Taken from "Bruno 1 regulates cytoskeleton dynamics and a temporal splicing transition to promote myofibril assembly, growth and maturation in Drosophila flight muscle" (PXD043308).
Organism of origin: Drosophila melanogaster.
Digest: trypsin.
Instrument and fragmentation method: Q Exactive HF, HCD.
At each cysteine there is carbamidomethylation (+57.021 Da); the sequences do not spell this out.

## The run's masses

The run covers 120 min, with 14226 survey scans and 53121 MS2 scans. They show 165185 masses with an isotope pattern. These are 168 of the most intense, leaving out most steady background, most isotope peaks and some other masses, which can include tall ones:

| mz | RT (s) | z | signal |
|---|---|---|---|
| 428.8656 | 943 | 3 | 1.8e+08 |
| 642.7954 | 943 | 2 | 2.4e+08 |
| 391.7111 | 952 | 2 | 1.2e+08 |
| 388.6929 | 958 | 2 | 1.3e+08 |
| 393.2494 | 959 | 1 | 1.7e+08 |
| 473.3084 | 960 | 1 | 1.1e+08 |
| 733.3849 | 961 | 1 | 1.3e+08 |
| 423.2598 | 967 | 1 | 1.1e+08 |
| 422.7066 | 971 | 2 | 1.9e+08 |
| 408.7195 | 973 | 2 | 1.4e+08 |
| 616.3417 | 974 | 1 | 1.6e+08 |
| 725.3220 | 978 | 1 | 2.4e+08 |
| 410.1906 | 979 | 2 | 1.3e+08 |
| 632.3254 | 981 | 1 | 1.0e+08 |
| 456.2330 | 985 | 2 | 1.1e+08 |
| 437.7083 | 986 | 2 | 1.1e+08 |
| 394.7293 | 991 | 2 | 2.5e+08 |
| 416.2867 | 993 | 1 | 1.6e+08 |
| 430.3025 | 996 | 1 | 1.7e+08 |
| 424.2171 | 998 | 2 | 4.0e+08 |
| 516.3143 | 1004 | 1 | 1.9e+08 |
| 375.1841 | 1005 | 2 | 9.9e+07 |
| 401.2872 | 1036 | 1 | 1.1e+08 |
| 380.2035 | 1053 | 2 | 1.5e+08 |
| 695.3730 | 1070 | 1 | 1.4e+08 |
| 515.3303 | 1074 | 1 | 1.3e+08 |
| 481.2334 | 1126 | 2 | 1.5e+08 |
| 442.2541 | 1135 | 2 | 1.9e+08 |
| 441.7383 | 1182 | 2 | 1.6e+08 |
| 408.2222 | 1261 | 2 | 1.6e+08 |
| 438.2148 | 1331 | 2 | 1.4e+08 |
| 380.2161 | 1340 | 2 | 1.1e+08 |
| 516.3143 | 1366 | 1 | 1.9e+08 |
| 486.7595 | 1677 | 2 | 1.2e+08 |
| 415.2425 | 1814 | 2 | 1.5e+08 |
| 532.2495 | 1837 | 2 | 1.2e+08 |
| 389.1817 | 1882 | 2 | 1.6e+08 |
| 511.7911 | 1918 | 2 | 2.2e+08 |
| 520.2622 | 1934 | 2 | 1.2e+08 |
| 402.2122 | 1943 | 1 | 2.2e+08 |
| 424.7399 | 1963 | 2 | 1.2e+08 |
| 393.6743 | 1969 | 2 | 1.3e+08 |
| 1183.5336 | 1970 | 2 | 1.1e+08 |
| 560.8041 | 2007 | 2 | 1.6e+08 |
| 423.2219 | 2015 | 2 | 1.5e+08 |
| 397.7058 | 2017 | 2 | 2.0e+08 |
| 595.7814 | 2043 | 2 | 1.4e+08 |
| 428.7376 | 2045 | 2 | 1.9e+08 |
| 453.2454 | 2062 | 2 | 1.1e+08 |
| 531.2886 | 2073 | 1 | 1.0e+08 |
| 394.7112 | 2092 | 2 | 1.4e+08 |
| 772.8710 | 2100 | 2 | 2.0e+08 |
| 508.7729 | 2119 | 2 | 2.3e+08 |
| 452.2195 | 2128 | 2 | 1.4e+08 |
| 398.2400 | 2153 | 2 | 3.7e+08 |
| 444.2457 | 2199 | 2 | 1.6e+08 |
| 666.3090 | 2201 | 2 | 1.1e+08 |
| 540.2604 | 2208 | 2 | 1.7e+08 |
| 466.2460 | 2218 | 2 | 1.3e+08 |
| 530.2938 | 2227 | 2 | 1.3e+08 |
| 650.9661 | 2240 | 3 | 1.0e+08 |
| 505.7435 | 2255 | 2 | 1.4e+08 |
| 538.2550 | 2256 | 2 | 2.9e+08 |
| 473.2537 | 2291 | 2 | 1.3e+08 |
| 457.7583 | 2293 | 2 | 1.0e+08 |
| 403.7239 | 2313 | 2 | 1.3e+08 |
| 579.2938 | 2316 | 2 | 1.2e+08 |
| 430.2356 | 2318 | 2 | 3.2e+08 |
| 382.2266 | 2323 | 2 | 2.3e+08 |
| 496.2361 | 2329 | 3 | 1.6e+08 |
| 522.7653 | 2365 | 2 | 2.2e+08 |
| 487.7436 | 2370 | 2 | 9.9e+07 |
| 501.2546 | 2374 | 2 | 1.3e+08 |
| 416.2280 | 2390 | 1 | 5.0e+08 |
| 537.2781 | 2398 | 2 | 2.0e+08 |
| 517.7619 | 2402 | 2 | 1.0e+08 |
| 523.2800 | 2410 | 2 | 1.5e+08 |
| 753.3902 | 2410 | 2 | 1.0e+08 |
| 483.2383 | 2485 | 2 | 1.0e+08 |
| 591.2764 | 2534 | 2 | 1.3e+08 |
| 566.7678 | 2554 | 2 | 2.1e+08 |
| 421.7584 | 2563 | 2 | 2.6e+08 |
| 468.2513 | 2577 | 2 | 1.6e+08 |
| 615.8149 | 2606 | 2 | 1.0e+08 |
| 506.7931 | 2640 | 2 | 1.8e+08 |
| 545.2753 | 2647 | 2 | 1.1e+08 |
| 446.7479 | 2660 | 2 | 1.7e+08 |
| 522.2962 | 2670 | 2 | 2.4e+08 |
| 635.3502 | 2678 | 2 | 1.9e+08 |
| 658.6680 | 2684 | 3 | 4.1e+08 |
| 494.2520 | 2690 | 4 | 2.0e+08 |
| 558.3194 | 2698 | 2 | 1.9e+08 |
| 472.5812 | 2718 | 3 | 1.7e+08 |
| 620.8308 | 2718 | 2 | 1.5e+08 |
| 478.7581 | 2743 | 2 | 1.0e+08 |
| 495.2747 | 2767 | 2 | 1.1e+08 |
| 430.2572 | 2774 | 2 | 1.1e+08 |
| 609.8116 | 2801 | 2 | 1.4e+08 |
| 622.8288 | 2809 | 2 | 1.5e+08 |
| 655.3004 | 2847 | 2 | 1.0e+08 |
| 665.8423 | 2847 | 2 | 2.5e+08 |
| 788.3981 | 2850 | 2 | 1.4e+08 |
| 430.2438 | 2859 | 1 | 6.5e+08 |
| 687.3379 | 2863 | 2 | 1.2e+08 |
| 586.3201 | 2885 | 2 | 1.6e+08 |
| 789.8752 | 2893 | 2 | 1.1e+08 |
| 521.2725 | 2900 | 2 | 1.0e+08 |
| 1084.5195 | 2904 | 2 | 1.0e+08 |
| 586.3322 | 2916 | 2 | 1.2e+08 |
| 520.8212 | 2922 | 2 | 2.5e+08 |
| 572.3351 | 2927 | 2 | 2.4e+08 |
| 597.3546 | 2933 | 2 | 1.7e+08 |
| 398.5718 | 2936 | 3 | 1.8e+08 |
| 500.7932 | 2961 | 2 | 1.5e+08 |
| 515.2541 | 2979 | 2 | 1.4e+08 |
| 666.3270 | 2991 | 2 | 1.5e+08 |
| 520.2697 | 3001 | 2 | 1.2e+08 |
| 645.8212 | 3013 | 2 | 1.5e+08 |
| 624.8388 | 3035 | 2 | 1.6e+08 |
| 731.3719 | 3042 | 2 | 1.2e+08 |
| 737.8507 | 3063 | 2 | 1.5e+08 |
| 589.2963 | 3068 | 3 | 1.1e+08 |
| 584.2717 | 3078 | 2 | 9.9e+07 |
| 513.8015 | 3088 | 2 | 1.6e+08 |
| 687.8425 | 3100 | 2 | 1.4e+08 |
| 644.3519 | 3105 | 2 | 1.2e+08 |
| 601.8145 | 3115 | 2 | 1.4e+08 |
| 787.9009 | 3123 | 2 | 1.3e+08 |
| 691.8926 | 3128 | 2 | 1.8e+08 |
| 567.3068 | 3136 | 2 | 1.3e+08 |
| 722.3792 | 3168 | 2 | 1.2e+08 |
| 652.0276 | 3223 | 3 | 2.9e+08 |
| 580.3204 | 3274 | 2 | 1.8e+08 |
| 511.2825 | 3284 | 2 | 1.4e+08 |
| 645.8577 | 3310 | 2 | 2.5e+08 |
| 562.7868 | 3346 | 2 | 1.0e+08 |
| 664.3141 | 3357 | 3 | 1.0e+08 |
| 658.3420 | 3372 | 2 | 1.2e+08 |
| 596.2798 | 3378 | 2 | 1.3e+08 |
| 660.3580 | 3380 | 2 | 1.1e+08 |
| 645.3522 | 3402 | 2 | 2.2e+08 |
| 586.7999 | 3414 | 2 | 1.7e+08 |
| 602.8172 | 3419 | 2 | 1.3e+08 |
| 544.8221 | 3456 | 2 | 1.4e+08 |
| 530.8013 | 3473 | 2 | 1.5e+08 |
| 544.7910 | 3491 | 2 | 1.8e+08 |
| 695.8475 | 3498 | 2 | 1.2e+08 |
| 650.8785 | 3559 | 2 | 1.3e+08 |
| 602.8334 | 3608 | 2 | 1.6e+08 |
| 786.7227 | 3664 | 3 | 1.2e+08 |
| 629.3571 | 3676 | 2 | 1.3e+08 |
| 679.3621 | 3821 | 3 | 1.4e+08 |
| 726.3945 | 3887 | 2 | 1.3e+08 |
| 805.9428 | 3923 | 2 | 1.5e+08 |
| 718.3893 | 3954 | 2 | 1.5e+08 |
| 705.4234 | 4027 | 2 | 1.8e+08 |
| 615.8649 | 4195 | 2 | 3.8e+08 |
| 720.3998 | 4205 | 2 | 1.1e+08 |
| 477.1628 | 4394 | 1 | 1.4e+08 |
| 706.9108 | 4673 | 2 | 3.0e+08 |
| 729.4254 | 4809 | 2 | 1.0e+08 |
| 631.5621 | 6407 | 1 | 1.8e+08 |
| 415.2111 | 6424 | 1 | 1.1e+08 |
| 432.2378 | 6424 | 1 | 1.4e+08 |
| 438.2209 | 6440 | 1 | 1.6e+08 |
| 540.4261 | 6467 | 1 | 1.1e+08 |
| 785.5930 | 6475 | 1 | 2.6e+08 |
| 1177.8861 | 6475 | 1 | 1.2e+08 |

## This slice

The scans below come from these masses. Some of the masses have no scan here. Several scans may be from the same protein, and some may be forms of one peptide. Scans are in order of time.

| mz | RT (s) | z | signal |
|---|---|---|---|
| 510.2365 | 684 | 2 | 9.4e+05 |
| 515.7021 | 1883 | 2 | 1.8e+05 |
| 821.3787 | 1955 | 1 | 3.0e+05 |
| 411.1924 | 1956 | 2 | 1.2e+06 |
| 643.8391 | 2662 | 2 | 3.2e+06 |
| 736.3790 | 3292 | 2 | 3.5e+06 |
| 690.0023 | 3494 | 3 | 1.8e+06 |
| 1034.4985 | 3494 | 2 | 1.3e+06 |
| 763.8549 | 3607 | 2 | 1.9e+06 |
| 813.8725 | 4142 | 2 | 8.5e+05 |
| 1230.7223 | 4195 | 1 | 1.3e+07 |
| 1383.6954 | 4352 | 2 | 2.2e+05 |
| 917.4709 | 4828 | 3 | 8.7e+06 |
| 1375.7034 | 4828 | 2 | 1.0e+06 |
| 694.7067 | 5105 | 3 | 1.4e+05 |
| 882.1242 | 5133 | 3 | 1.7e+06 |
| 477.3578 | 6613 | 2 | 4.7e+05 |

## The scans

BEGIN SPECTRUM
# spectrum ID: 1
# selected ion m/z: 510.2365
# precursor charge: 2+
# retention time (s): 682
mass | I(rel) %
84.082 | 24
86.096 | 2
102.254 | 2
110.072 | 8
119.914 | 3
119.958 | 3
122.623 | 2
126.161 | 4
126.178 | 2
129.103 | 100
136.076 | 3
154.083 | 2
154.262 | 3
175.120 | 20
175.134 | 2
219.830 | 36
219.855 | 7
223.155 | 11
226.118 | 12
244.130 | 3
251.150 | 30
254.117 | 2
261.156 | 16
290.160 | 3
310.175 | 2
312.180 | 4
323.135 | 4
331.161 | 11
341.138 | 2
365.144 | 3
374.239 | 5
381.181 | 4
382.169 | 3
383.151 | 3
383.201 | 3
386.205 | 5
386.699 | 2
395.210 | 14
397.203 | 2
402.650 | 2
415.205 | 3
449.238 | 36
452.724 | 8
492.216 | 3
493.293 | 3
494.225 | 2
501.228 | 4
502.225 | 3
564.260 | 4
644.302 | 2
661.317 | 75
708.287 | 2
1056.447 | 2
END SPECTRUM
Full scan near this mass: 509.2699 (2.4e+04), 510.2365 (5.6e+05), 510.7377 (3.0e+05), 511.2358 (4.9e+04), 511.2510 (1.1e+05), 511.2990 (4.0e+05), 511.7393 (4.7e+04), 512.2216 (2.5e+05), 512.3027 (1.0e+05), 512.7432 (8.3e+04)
Rank 1: DDKPDHHR (confidence 99%)
Source protein: Cuticular protein 49Ah (Cpr49Ah, A1Z8Z7)
Fragment ions:
661.317 y5
449.238 y3
84.082 Imm-K-NH3
175.120 y1
395.210 y6++
331.161 y5++
452.724 y7++
110.072 Imm-H
386.205 y6-H2O++
501.228 p-H2O++
312.180 y2
564.260 y4
386.699 y6-NH3++
708.287 b6
644.302 y5-NH3

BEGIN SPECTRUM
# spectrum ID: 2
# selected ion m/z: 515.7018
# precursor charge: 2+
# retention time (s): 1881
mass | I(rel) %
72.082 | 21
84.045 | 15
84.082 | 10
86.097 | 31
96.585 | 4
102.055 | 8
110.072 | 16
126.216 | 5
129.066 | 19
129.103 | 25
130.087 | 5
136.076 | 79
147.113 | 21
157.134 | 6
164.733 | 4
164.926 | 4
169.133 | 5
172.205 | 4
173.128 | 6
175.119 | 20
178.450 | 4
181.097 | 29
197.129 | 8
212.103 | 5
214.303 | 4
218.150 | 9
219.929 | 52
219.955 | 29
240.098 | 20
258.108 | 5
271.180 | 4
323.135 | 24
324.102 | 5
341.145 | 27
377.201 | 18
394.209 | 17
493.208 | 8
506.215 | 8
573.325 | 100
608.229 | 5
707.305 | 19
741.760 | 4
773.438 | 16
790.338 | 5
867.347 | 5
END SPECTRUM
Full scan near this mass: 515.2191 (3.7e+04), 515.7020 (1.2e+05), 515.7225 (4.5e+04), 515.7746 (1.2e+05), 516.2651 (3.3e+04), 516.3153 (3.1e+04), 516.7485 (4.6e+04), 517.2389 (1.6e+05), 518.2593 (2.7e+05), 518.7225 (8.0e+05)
Rank 1: YCVDCDAK (confidence 99%)
Source protein: RE02759p (CG8243, Q8SWV3)
Fragment ions:
136.076 Imm-Y
129.103 y1-H2O
72.082 Imm-V
147.113 y1
707.305 y6
84.082 Imm-K-NH3
218.150 y2
493.208 y4
130.087 y1-NH3
608.229 y5
324.102 b2

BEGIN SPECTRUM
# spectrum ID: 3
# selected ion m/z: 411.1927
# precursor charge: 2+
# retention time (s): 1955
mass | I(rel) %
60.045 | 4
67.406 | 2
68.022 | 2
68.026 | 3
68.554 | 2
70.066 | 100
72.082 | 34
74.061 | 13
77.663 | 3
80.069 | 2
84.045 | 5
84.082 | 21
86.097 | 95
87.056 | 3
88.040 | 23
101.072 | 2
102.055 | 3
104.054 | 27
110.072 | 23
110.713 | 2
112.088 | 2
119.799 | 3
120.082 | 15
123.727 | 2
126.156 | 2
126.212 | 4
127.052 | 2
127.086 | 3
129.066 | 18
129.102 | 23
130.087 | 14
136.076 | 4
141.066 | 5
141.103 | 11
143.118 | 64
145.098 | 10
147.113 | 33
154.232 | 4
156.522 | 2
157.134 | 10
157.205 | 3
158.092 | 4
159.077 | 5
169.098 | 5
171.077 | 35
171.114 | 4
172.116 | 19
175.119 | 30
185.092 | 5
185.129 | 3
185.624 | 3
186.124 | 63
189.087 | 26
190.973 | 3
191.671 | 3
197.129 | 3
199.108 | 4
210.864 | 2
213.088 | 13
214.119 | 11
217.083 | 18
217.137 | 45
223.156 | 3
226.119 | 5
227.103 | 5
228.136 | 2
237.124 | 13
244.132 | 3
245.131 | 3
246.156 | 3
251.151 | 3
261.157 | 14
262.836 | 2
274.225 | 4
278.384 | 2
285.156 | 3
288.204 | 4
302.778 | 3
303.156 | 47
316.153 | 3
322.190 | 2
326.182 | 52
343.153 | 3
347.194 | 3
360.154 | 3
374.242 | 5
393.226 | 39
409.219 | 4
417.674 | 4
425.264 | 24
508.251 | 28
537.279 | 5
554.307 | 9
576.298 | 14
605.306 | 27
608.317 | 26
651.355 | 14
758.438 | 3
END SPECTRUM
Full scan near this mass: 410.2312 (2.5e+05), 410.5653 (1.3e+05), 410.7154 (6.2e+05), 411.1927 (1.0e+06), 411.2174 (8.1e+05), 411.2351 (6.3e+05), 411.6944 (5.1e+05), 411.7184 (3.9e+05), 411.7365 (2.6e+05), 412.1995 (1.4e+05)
Rank 1: TDPDFAR (confidence 95%)
Source protein: Cuticular protein 49Ah (Cpr49Ah, A1Z8Z7)
Fragment ions:
70.066 Imm-P
303.156 y5++
393.226 y3
175.119 y1
508.251 y4
605.306 y5
189.087 a2
88.040 Imm-D
217.083 b2
120.082 Imm-F
74.061 a1
158.092 y1-NH3
360.154 int. PDF
246.156 y2
112.088 Imm-R-NH3

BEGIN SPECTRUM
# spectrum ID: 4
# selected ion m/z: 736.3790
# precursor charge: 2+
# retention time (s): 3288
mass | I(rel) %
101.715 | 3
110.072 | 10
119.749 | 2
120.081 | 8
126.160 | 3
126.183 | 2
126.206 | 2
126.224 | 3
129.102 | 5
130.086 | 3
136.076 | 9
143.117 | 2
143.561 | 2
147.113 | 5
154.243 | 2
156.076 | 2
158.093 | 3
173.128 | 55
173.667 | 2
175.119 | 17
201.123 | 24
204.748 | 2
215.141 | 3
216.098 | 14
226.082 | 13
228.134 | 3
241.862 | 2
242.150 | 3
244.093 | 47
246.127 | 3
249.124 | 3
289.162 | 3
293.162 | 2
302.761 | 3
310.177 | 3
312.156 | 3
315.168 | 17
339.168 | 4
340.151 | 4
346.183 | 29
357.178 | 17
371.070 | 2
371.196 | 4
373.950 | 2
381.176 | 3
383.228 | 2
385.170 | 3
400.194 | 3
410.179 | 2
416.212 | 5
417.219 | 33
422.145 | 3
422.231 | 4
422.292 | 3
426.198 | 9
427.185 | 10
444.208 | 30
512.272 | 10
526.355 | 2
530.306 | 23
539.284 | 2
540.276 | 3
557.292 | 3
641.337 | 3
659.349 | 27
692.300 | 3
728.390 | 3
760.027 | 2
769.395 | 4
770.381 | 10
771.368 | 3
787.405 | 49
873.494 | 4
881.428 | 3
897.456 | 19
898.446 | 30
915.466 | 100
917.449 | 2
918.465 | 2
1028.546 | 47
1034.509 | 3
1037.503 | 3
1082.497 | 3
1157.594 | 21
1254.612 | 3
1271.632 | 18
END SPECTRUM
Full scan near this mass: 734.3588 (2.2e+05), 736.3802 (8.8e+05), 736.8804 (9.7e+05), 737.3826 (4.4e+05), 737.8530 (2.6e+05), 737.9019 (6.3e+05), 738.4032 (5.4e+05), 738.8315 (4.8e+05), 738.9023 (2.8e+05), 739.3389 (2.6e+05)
Rank 1: SLNEIQQELAGNR (confidence 99%)
Source protein: HL01062p (nebu, Q9VU17)
Fragment ions:
915.466 y8
173.128 a2
787.405 y7
244.093 int. NE
1028.546 y9
417.219 y4
898.446 y8-NH3
444.208 b4
346.183 y3
659.349 y6
201.123 b2
530.306 y5
1157.594 y10
897.456 y8-H2O
1271.632 y11
175.119 y1
315.168 b3
357.178 int. LNE
216.098 int. NE-CO
226.082 int. NE-H2O
427.185 b4-NH3
770.381 y7-NH3
426.198 b4-H2O
416.212 a4
339.168 int. LNE-H2O
769.395 y7-H2O
1254.612 y11-NH3
400.194 y4-NH3
557.292 b5
228.134 int. LN
289.162 y2
641.337 y6-H2O
158.093 y1-NH3
242.150 int. IQ
539.284 b5-H2O

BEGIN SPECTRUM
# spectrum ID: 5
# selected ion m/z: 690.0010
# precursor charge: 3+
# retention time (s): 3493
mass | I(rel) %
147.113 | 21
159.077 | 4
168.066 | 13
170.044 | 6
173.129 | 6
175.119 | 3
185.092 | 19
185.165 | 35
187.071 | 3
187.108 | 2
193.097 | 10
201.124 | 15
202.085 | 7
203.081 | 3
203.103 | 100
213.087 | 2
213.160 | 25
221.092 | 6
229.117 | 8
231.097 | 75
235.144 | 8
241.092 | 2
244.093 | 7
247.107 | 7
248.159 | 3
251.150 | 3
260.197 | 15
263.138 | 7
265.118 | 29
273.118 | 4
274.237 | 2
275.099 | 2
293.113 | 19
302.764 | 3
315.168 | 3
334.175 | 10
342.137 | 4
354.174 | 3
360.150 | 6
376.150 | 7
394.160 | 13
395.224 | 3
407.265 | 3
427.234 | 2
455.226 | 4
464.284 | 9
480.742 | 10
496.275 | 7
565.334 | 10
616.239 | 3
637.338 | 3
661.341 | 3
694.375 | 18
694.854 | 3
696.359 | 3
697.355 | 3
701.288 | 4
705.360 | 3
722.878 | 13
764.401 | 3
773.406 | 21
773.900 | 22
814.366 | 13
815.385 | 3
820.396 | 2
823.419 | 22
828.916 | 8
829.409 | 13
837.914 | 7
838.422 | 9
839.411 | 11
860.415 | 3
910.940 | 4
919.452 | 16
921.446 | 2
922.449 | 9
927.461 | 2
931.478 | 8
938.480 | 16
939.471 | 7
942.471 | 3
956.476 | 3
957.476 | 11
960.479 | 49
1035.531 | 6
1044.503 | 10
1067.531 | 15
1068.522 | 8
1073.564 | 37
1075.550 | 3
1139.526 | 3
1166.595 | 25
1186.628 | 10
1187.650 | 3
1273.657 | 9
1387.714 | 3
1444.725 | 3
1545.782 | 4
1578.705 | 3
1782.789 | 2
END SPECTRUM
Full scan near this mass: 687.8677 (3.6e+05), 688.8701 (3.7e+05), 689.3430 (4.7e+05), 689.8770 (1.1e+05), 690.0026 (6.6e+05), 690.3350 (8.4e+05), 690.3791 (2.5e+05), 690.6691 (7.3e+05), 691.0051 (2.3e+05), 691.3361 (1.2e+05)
Rank 1: TEYETGNSIIHEETGFLK (confidence 99%)
Source protein: Cuticular protein 49Ah (Cpr49Ah, A1Z8Z7)
Fragment ions:
203.103 a2
231.097 b2
960.479 y8
1073.564 y9
265.118 int. EY-CO
823.419 y7
147.113 y1
773.406 y14++
293.113 int. EY
694.375 y6
919.452 y16++
201.124 int. SI
260.197 y2
722.878 y13++
829.409 y15-NH3++
394.160 b3
1186.628 y10
480.742 y8++
565.334 y5
838.422 y15++ isotope
1273.657 y11
464.284 y4
828.916 y15-H2O++
837.914 y15++
376.150 b3-H2O
360.150 int. TGNS
173.129 int. SI-CO
159.077 int. TG
1545.782 y14
273.118 int. TGN
910.940 y16-NH3++
637.338 y11++
764.401 y14-H2O++
407.265 y3
315.168 int. NSI
942.471 y8-H2O
1444.725 y13
251.150 int. IH
1387.714 y12
213.087 b2-H2O

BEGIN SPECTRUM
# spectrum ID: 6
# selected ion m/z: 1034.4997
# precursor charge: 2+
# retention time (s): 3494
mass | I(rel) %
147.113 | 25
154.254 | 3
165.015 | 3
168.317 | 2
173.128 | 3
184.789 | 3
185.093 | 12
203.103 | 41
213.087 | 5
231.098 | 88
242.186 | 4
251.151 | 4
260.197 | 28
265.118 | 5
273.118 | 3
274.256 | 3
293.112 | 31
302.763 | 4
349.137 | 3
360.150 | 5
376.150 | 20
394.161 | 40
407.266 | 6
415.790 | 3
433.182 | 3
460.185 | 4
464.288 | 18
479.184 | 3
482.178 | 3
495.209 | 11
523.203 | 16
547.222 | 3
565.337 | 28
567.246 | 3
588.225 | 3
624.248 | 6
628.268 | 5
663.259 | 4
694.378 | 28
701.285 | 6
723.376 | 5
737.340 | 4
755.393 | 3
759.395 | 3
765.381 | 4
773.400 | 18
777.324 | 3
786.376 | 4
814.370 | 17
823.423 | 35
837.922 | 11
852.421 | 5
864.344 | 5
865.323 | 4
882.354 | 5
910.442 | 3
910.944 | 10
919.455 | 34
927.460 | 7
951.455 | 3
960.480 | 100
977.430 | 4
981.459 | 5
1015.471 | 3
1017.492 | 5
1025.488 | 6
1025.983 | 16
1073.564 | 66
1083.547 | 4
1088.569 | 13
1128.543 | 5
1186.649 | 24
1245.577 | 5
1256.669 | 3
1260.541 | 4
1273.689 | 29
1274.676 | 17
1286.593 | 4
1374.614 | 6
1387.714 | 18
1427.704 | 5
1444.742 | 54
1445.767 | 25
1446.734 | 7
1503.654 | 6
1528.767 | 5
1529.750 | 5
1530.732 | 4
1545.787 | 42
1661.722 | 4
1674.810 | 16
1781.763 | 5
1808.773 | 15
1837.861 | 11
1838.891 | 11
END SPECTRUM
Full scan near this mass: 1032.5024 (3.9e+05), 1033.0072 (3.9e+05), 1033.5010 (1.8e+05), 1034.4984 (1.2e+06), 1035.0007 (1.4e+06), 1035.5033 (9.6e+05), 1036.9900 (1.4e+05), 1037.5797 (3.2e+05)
Same neutral mass as scan 5, at another charge and at about the same time. Shared peaks include that scan's y9, y10, y12, y13, y14, y14++, y15++ and y16++.
Rank 1: TEYETGNSIIHEETGFLK (confidence 99%)
Source protein: Cuticular protein 49Ah (Cpr49Ah, A1Z8Z7)
Fragment ions:
960.480 y8
231.098 b2
1073.564 y9
1444.742 y13
1545.787 y14
203.103 a2
394.161 b3
823.423 y7
919.455 y16++
293.112 int. EY
1273.689 y11
694.378 y6
260.197 y2
565.337 y5
147.113 y1
1186.649 y10
376.150 b3-H2O
773.400 y14++
1387.714 y12
464.288 y4
523.203 b4
1025.983 p-NH3++
1674.810 y15
1808.773 b16
837.922 y15++
495.209 a4
910.944 y16-NH3++
407.266 y3
1503.654 b13
1025.488 p-H2O++
1374.614 b12
624.248 b5
1528.767 y14-NH3
213.087 b2-H2O
1245.577 b11
360.150 int. TGNS
864.344 b8-H2O
265.118 int. EY-CO
1427.704 y13-NH3
882.354 b8
1661.722 b15
865.323 b8-NH3
251.151 int. IH
663.259 b6-H2O
977.430 b9-H2O
242.186 y2-H2O
910.442 y16-H2O++
1256.669 y11-NH3
273.118 int. TGN

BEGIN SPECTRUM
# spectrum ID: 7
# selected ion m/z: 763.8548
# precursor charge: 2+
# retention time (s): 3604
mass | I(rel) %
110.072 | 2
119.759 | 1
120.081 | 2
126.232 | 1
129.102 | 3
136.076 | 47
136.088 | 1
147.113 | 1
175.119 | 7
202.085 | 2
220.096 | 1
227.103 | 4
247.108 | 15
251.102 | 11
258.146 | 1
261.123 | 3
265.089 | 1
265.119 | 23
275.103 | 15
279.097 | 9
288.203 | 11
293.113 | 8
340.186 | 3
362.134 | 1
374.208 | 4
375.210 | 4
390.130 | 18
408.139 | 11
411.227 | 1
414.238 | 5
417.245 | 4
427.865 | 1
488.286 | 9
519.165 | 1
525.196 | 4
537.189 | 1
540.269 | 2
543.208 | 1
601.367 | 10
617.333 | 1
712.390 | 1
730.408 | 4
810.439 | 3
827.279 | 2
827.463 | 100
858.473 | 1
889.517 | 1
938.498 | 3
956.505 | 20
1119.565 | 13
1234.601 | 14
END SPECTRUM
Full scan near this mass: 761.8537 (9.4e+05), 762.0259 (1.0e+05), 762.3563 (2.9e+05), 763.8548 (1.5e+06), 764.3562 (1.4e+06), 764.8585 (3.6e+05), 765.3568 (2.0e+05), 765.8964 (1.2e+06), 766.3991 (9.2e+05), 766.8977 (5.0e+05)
Rank 1: EYDYEPELAELR (confidence 99%)
Source protein: HL01062p (nebu, Q9VU17)
Fragment ions:
827.463 y7
136.076 Imm-Y
265.119 a2
956.505 y8
390.130 b3-H2O
275.103 b2-H2O
1234.601 y10
1119.565 y9
408.139 b3
251.102 int. YD-CO
288.203 y2
601.367 y5
279.097 int. YD
488.286 y4
293.113 b2
175.119 y1
414.238 y7++
227.103 int. EP
730.408 y6
417.245 y3
938.498 y8-H2O
340.186 int. PEL
810.439 y7-NH3
540.269 int. PELAE
411.227 int. PELA

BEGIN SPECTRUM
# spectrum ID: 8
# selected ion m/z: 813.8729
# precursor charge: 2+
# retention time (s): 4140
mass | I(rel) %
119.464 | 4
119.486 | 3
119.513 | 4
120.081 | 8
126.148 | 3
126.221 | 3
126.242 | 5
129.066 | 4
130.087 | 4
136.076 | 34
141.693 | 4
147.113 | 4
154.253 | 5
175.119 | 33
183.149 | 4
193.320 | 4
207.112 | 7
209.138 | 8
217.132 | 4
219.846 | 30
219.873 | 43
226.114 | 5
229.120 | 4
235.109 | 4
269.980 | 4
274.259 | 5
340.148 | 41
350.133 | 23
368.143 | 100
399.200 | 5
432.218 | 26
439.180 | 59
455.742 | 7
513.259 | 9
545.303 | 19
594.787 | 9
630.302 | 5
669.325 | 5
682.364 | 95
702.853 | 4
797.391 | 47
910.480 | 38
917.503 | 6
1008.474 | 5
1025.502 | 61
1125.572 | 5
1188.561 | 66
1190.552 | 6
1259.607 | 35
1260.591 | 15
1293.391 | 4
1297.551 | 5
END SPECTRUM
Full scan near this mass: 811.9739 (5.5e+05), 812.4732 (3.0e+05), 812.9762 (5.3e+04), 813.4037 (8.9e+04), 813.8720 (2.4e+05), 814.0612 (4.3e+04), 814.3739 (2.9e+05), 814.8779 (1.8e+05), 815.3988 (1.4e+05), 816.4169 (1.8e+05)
Rank 1: unknown

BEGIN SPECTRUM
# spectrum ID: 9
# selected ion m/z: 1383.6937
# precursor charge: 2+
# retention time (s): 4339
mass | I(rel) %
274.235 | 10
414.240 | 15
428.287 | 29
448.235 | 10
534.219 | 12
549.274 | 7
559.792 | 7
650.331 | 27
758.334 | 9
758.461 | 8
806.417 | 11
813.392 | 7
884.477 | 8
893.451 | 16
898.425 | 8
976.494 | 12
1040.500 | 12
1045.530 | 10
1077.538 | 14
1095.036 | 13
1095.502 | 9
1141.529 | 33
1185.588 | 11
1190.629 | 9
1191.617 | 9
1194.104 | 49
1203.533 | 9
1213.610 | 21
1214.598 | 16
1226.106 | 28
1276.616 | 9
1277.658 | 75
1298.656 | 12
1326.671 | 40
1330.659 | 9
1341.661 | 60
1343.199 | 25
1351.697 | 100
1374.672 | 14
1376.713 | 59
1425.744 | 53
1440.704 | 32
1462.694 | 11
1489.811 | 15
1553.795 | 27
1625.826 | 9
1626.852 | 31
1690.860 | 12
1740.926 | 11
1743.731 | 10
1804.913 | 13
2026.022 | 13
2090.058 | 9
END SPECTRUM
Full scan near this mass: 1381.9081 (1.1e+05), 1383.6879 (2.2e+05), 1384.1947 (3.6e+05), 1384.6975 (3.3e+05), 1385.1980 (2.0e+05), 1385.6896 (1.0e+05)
Rank 1: LTTPTYGDLNHLVSLTM(ox)SGVTTCLR (confidence 99%)
Source protein: Tubulin beta-1 chain (betaTub56D, Q24560)
Fragment ions:
1351.697 p-CH4SO++
1277.658 y12-CH4SO
1341.661 y12
1376.713 y13-CH4SO
1425.744 b13
1194.104 y22-CH4SO++
1326.671 b12
1141.529 y10
1440.704 y13
1226.106 y22++
1553.795 y14
650.331 y5
893.451 y8
1489.811 y14-CH4SO
1374.672 p-H2O++
1077.538 y10-CH4SO
1804.913 y16
976.494 y9-CH4SO
534.219 int. PTYGD
1690.860 y15
1040.500 y9
806.417 y7
1045.530 y19++
448.235 y3
1276.616 y23++
1625.826 b15
1190.629 y11-CH4SO
2090.058 y19
549.274 y4

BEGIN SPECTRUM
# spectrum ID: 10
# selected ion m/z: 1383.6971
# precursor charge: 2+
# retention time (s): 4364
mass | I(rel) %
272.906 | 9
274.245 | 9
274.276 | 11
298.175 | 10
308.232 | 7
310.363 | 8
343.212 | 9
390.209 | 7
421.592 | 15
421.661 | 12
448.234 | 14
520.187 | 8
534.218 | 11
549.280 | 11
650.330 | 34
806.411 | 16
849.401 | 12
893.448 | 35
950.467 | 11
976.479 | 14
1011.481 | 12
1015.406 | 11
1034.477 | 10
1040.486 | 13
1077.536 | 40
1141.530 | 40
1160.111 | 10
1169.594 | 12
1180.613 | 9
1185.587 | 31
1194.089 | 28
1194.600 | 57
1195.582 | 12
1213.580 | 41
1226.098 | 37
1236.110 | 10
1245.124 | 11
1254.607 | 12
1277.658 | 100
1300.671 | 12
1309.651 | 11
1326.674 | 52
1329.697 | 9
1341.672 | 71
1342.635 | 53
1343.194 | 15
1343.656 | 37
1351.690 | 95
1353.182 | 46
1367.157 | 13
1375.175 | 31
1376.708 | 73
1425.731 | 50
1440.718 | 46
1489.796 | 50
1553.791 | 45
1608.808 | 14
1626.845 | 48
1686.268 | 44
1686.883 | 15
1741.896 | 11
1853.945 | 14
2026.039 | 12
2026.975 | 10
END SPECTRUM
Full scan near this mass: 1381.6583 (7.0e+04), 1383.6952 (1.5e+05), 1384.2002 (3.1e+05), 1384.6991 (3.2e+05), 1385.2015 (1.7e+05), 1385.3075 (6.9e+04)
The same precursor as scan 9 and at about the same time. The peaks in common include scan 9's y5, y7, y8, y9, y10, y13, y14 and y22++.
Rank 1: LTTPTYGDLNHLVSLTM(ox)SGVTTCLR (confidence 99%)
Source protein: Tubulin beta-1 chain (betaTub56D, Q24560)
Fragment ions:
1351.690 p-CH4SO++
1376.708 y13-CH4SO
1326.674 b12
1425.731 b13
1489.796 y14-CH4SO
1440.718 y13
1553.791 y14
1213.580 b11
1077.536 y10-CH4SO
1141.530 y10
1226.098 y22++
893.448 y8
650.330 y5
1375.175 p-NH3++
1185.587 a11
806.411 y7
448.234 y3
1608.808 b15-NH3
1040.486 y9
1254.607 y11
2026.039 y19-CH4SO
1195.582 b11-H2O
849.401 b8
549.280 y4
1309.651 b12-NH3
534.218 int. PTYGD
298.175 b3-H2O

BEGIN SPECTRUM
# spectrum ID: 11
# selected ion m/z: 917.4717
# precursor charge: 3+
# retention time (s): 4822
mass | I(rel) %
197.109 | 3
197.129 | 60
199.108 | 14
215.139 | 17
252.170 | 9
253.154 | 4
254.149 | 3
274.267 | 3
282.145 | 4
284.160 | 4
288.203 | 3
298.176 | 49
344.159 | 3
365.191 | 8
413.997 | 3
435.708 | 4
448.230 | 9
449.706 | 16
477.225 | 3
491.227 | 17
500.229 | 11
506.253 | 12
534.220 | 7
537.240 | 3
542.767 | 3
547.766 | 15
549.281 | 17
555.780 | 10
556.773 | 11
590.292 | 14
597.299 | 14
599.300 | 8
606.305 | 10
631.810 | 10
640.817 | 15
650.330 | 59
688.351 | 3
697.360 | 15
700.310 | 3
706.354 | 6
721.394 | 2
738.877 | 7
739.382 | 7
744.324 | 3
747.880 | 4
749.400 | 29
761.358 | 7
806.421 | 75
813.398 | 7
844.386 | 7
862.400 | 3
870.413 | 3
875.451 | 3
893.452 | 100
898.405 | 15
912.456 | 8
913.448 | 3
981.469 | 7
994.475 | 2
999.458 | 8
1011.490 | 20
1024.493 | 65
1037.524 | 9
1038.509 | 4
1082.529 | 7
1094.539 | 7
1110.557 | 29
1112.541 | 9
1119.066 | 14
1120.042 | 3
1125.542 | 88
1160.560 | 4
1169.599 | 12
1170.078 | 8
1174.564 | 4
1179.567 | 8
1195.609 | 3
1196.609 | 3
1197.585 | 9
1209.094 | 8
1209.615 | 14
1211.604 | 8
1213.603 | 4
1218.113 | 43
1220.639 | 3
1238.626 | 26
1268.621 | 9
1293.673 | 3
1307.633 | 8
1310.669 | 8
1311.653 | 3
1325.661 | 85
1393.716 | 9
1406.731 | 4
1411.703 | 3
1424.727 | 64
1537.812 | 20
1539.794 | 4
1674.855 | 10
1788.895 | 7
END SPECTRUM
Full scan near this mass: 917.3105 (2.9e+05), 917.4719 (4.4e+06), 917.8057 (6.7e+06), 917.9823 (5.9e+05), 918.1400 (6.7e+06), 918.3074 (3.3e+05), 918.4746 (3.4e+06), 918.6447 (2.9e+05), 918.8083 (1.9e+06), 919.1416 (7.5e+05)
Relative to scan 9, the neutral mass is about 15.98 Da lighter. Shared peaks include that scan's y3, y4, y5, y7 and y8. Moved by the same mass: scan 9's y10 to 1125.542, y12 to 1325.661, y13 to 1424.727, y14 to 1537.812, y15 to 1674.855.
Rank 1: LTTPTYGDLNHLVSLTMSGVTTCLR (confidence 99%)
Source protein: Tubulin beta-1 chain (betaTub56D, Q24560)
Fragment ions:
893.452 y8
1125.542 y10
1325.661 y12
806.421 y7
1024.493 y9
1424.727 y13
197.129 b2-H2O
650.330 y5
298.176 b3-H2O
1218.113 y22++
749.400 y6
1110.557 y20-NH3++
1238.626 y11
1537.812 y14
549.281 y4
215.139 b2
199.108 int. TP
1119.066 y20++
1209.615 y22-NH3++
1169.599 y21++
1674.855 y15
1037.524 y19++
1268.621 y23++
448.230 y3
1209.094 y22-H2O++
365.191 int. LNH
1307.633 y12-H2O
534.220 int. PTYGD
1788.895 y16
1160.560 y21-H2O++
1213.603 b11
747.880 b14-H2O++
1406.731 y13-H2O
875.451 y8-H2O
288.203 y2

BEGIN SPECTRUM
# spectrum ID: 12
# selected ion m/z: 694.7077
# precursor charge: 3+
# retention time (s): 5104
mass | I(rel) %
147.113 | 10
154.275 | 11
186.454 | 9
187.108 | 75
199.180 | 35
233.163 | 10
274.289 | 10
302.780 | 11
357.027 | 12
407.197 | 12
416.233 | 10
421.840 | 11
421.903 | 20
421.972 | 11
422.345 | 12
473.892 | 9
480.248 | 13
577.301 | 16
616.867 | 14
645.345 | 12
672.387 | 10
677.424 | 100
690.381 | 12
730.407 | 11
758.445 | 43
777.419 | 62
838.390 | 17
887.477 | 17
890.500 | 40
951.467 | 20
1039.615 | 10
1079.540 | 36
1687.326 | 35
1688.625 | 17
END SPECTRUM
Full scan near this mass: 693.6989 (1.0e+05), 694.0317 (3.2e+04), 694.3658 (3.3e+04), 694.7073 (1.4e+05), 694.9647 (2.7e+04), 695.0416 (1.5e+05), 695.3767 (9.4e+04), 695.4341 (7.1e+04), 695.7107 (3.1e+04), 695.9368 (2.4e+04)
Rank 1: DVMQNHLLQILSLVAMEK (confidence 99%)
Source protein: Glucose-6-phosphate 1-dehydrogenase (G6pd, P12646)
Fragment ions:
187.108 a2
777.419 y7
890.500 y8
1079.540 b9
951.467 b8
838.390 b7
577.301 y5
690.381 y6
407.197 y3
147.113 y1
672.387 y6-H2O

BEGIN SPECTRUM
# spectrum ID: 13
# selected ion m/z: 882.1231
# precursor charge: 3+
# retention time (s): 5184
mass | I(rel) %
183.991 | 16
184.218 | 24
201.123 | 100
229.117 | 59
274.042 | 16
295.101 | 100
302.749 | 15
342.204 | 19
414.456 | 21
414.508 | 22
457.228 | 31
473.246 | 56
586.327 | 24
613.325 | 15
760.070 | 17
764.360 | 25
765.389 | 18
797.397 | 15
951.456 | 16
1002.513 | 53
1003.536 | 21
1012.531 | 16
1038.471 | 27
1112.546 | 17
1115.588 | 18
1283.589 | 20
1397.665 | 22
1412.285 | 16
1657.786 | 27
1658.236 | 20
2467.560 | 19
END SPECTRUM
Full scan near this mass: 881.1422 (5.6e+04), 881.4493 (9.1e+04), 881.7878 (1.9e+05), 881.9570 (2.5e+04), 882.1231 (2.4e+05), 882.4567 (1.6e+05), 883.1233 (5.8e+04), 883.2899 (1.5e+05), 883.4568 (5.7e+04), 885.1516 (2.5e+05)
Rank 1: unassigned

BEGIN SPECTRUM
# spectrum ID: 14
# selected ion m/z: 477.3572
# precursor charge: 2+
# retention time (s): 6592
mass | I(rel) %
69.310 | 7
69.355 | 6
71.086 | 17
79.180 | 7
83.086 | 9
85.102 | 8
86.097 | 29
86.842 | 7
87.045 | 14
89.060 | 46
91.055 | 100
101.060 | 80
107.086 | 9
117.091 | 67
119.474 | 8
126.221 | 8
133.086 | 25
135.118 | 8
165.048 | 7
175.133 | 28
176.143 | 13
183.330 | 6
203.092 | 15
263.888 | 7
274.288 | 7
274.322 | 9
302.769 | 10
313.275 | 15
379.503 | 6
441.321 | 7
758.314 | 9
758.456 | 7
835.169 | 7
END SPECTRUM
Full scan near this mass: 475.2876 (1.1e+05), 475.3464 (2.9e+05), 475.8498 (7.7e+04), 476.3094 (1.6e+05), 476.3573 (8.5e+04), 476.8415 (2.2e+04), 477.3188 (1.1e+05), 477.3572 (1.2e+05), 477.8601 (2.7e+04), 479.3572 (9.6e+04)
Rank 1: unknown

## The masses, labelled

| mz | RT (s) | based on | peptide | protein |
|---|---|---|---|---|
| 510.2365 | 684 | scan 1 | DDKPDHHR | Cpr49Ah |
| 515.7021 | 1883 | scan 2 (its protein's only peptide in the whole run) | YCVDCDAK | RE02759p (Q8SWV3) (rests on one peptide) |
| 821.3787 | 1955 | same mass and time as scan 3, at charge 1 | TDPDFAR | Cpr49Ah |
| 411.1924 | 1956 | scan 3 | TDPDFAR | Cpr49Ah |
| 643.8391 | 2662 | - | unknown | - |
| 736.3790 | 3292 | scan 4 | SLNEIQQELAGNR | nebu |
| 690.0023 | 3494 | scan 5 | TEYETGNSIIHEETGFLK | Cpr49Ah |
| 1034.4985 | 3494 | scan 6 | TEYETGNSIIHEETGFLK | Cpr49Ah |
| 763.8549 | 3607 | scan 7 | EYDYEPELAELR | nebu |
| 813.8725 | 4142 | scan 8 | unknown | - |
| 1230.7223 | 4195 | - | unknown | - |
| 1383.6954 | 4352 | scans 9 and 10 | LTTPTYGDLNHLVSLTM(ox)SGVTTCLR | betaTub56D |
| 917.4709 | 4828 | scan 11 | LTTPTYGDLNHLVSLTMSGVTTCLR | betaTub56D |
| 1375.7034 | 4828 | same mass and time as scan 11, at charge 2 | LTTPTYGDLNHLVSLTMSGVTTCLR | betaTub56D |
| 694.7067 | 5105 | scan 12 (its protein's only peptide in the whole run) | DVMQNHLLQILSLVAMEK | G6pd (rests on one peptide) |
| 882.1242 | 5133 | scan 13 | unknown | - |
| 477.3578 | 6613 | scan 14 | unknown | - |

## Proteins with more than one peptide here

- Scans 1, 3, 5 and 6: 3 peptides of Cuticular protein 49Ah (Cpr49Ah, A1Z8Z7). These scans cover residues 33-40, 68-85 and 163-169 of its 190 residues.
- Scans 4 and 7: 2 peptides of HL01062p (nebu, Q9VU17). These scans cover residues 287-298 and 517-529 of its 539 residues.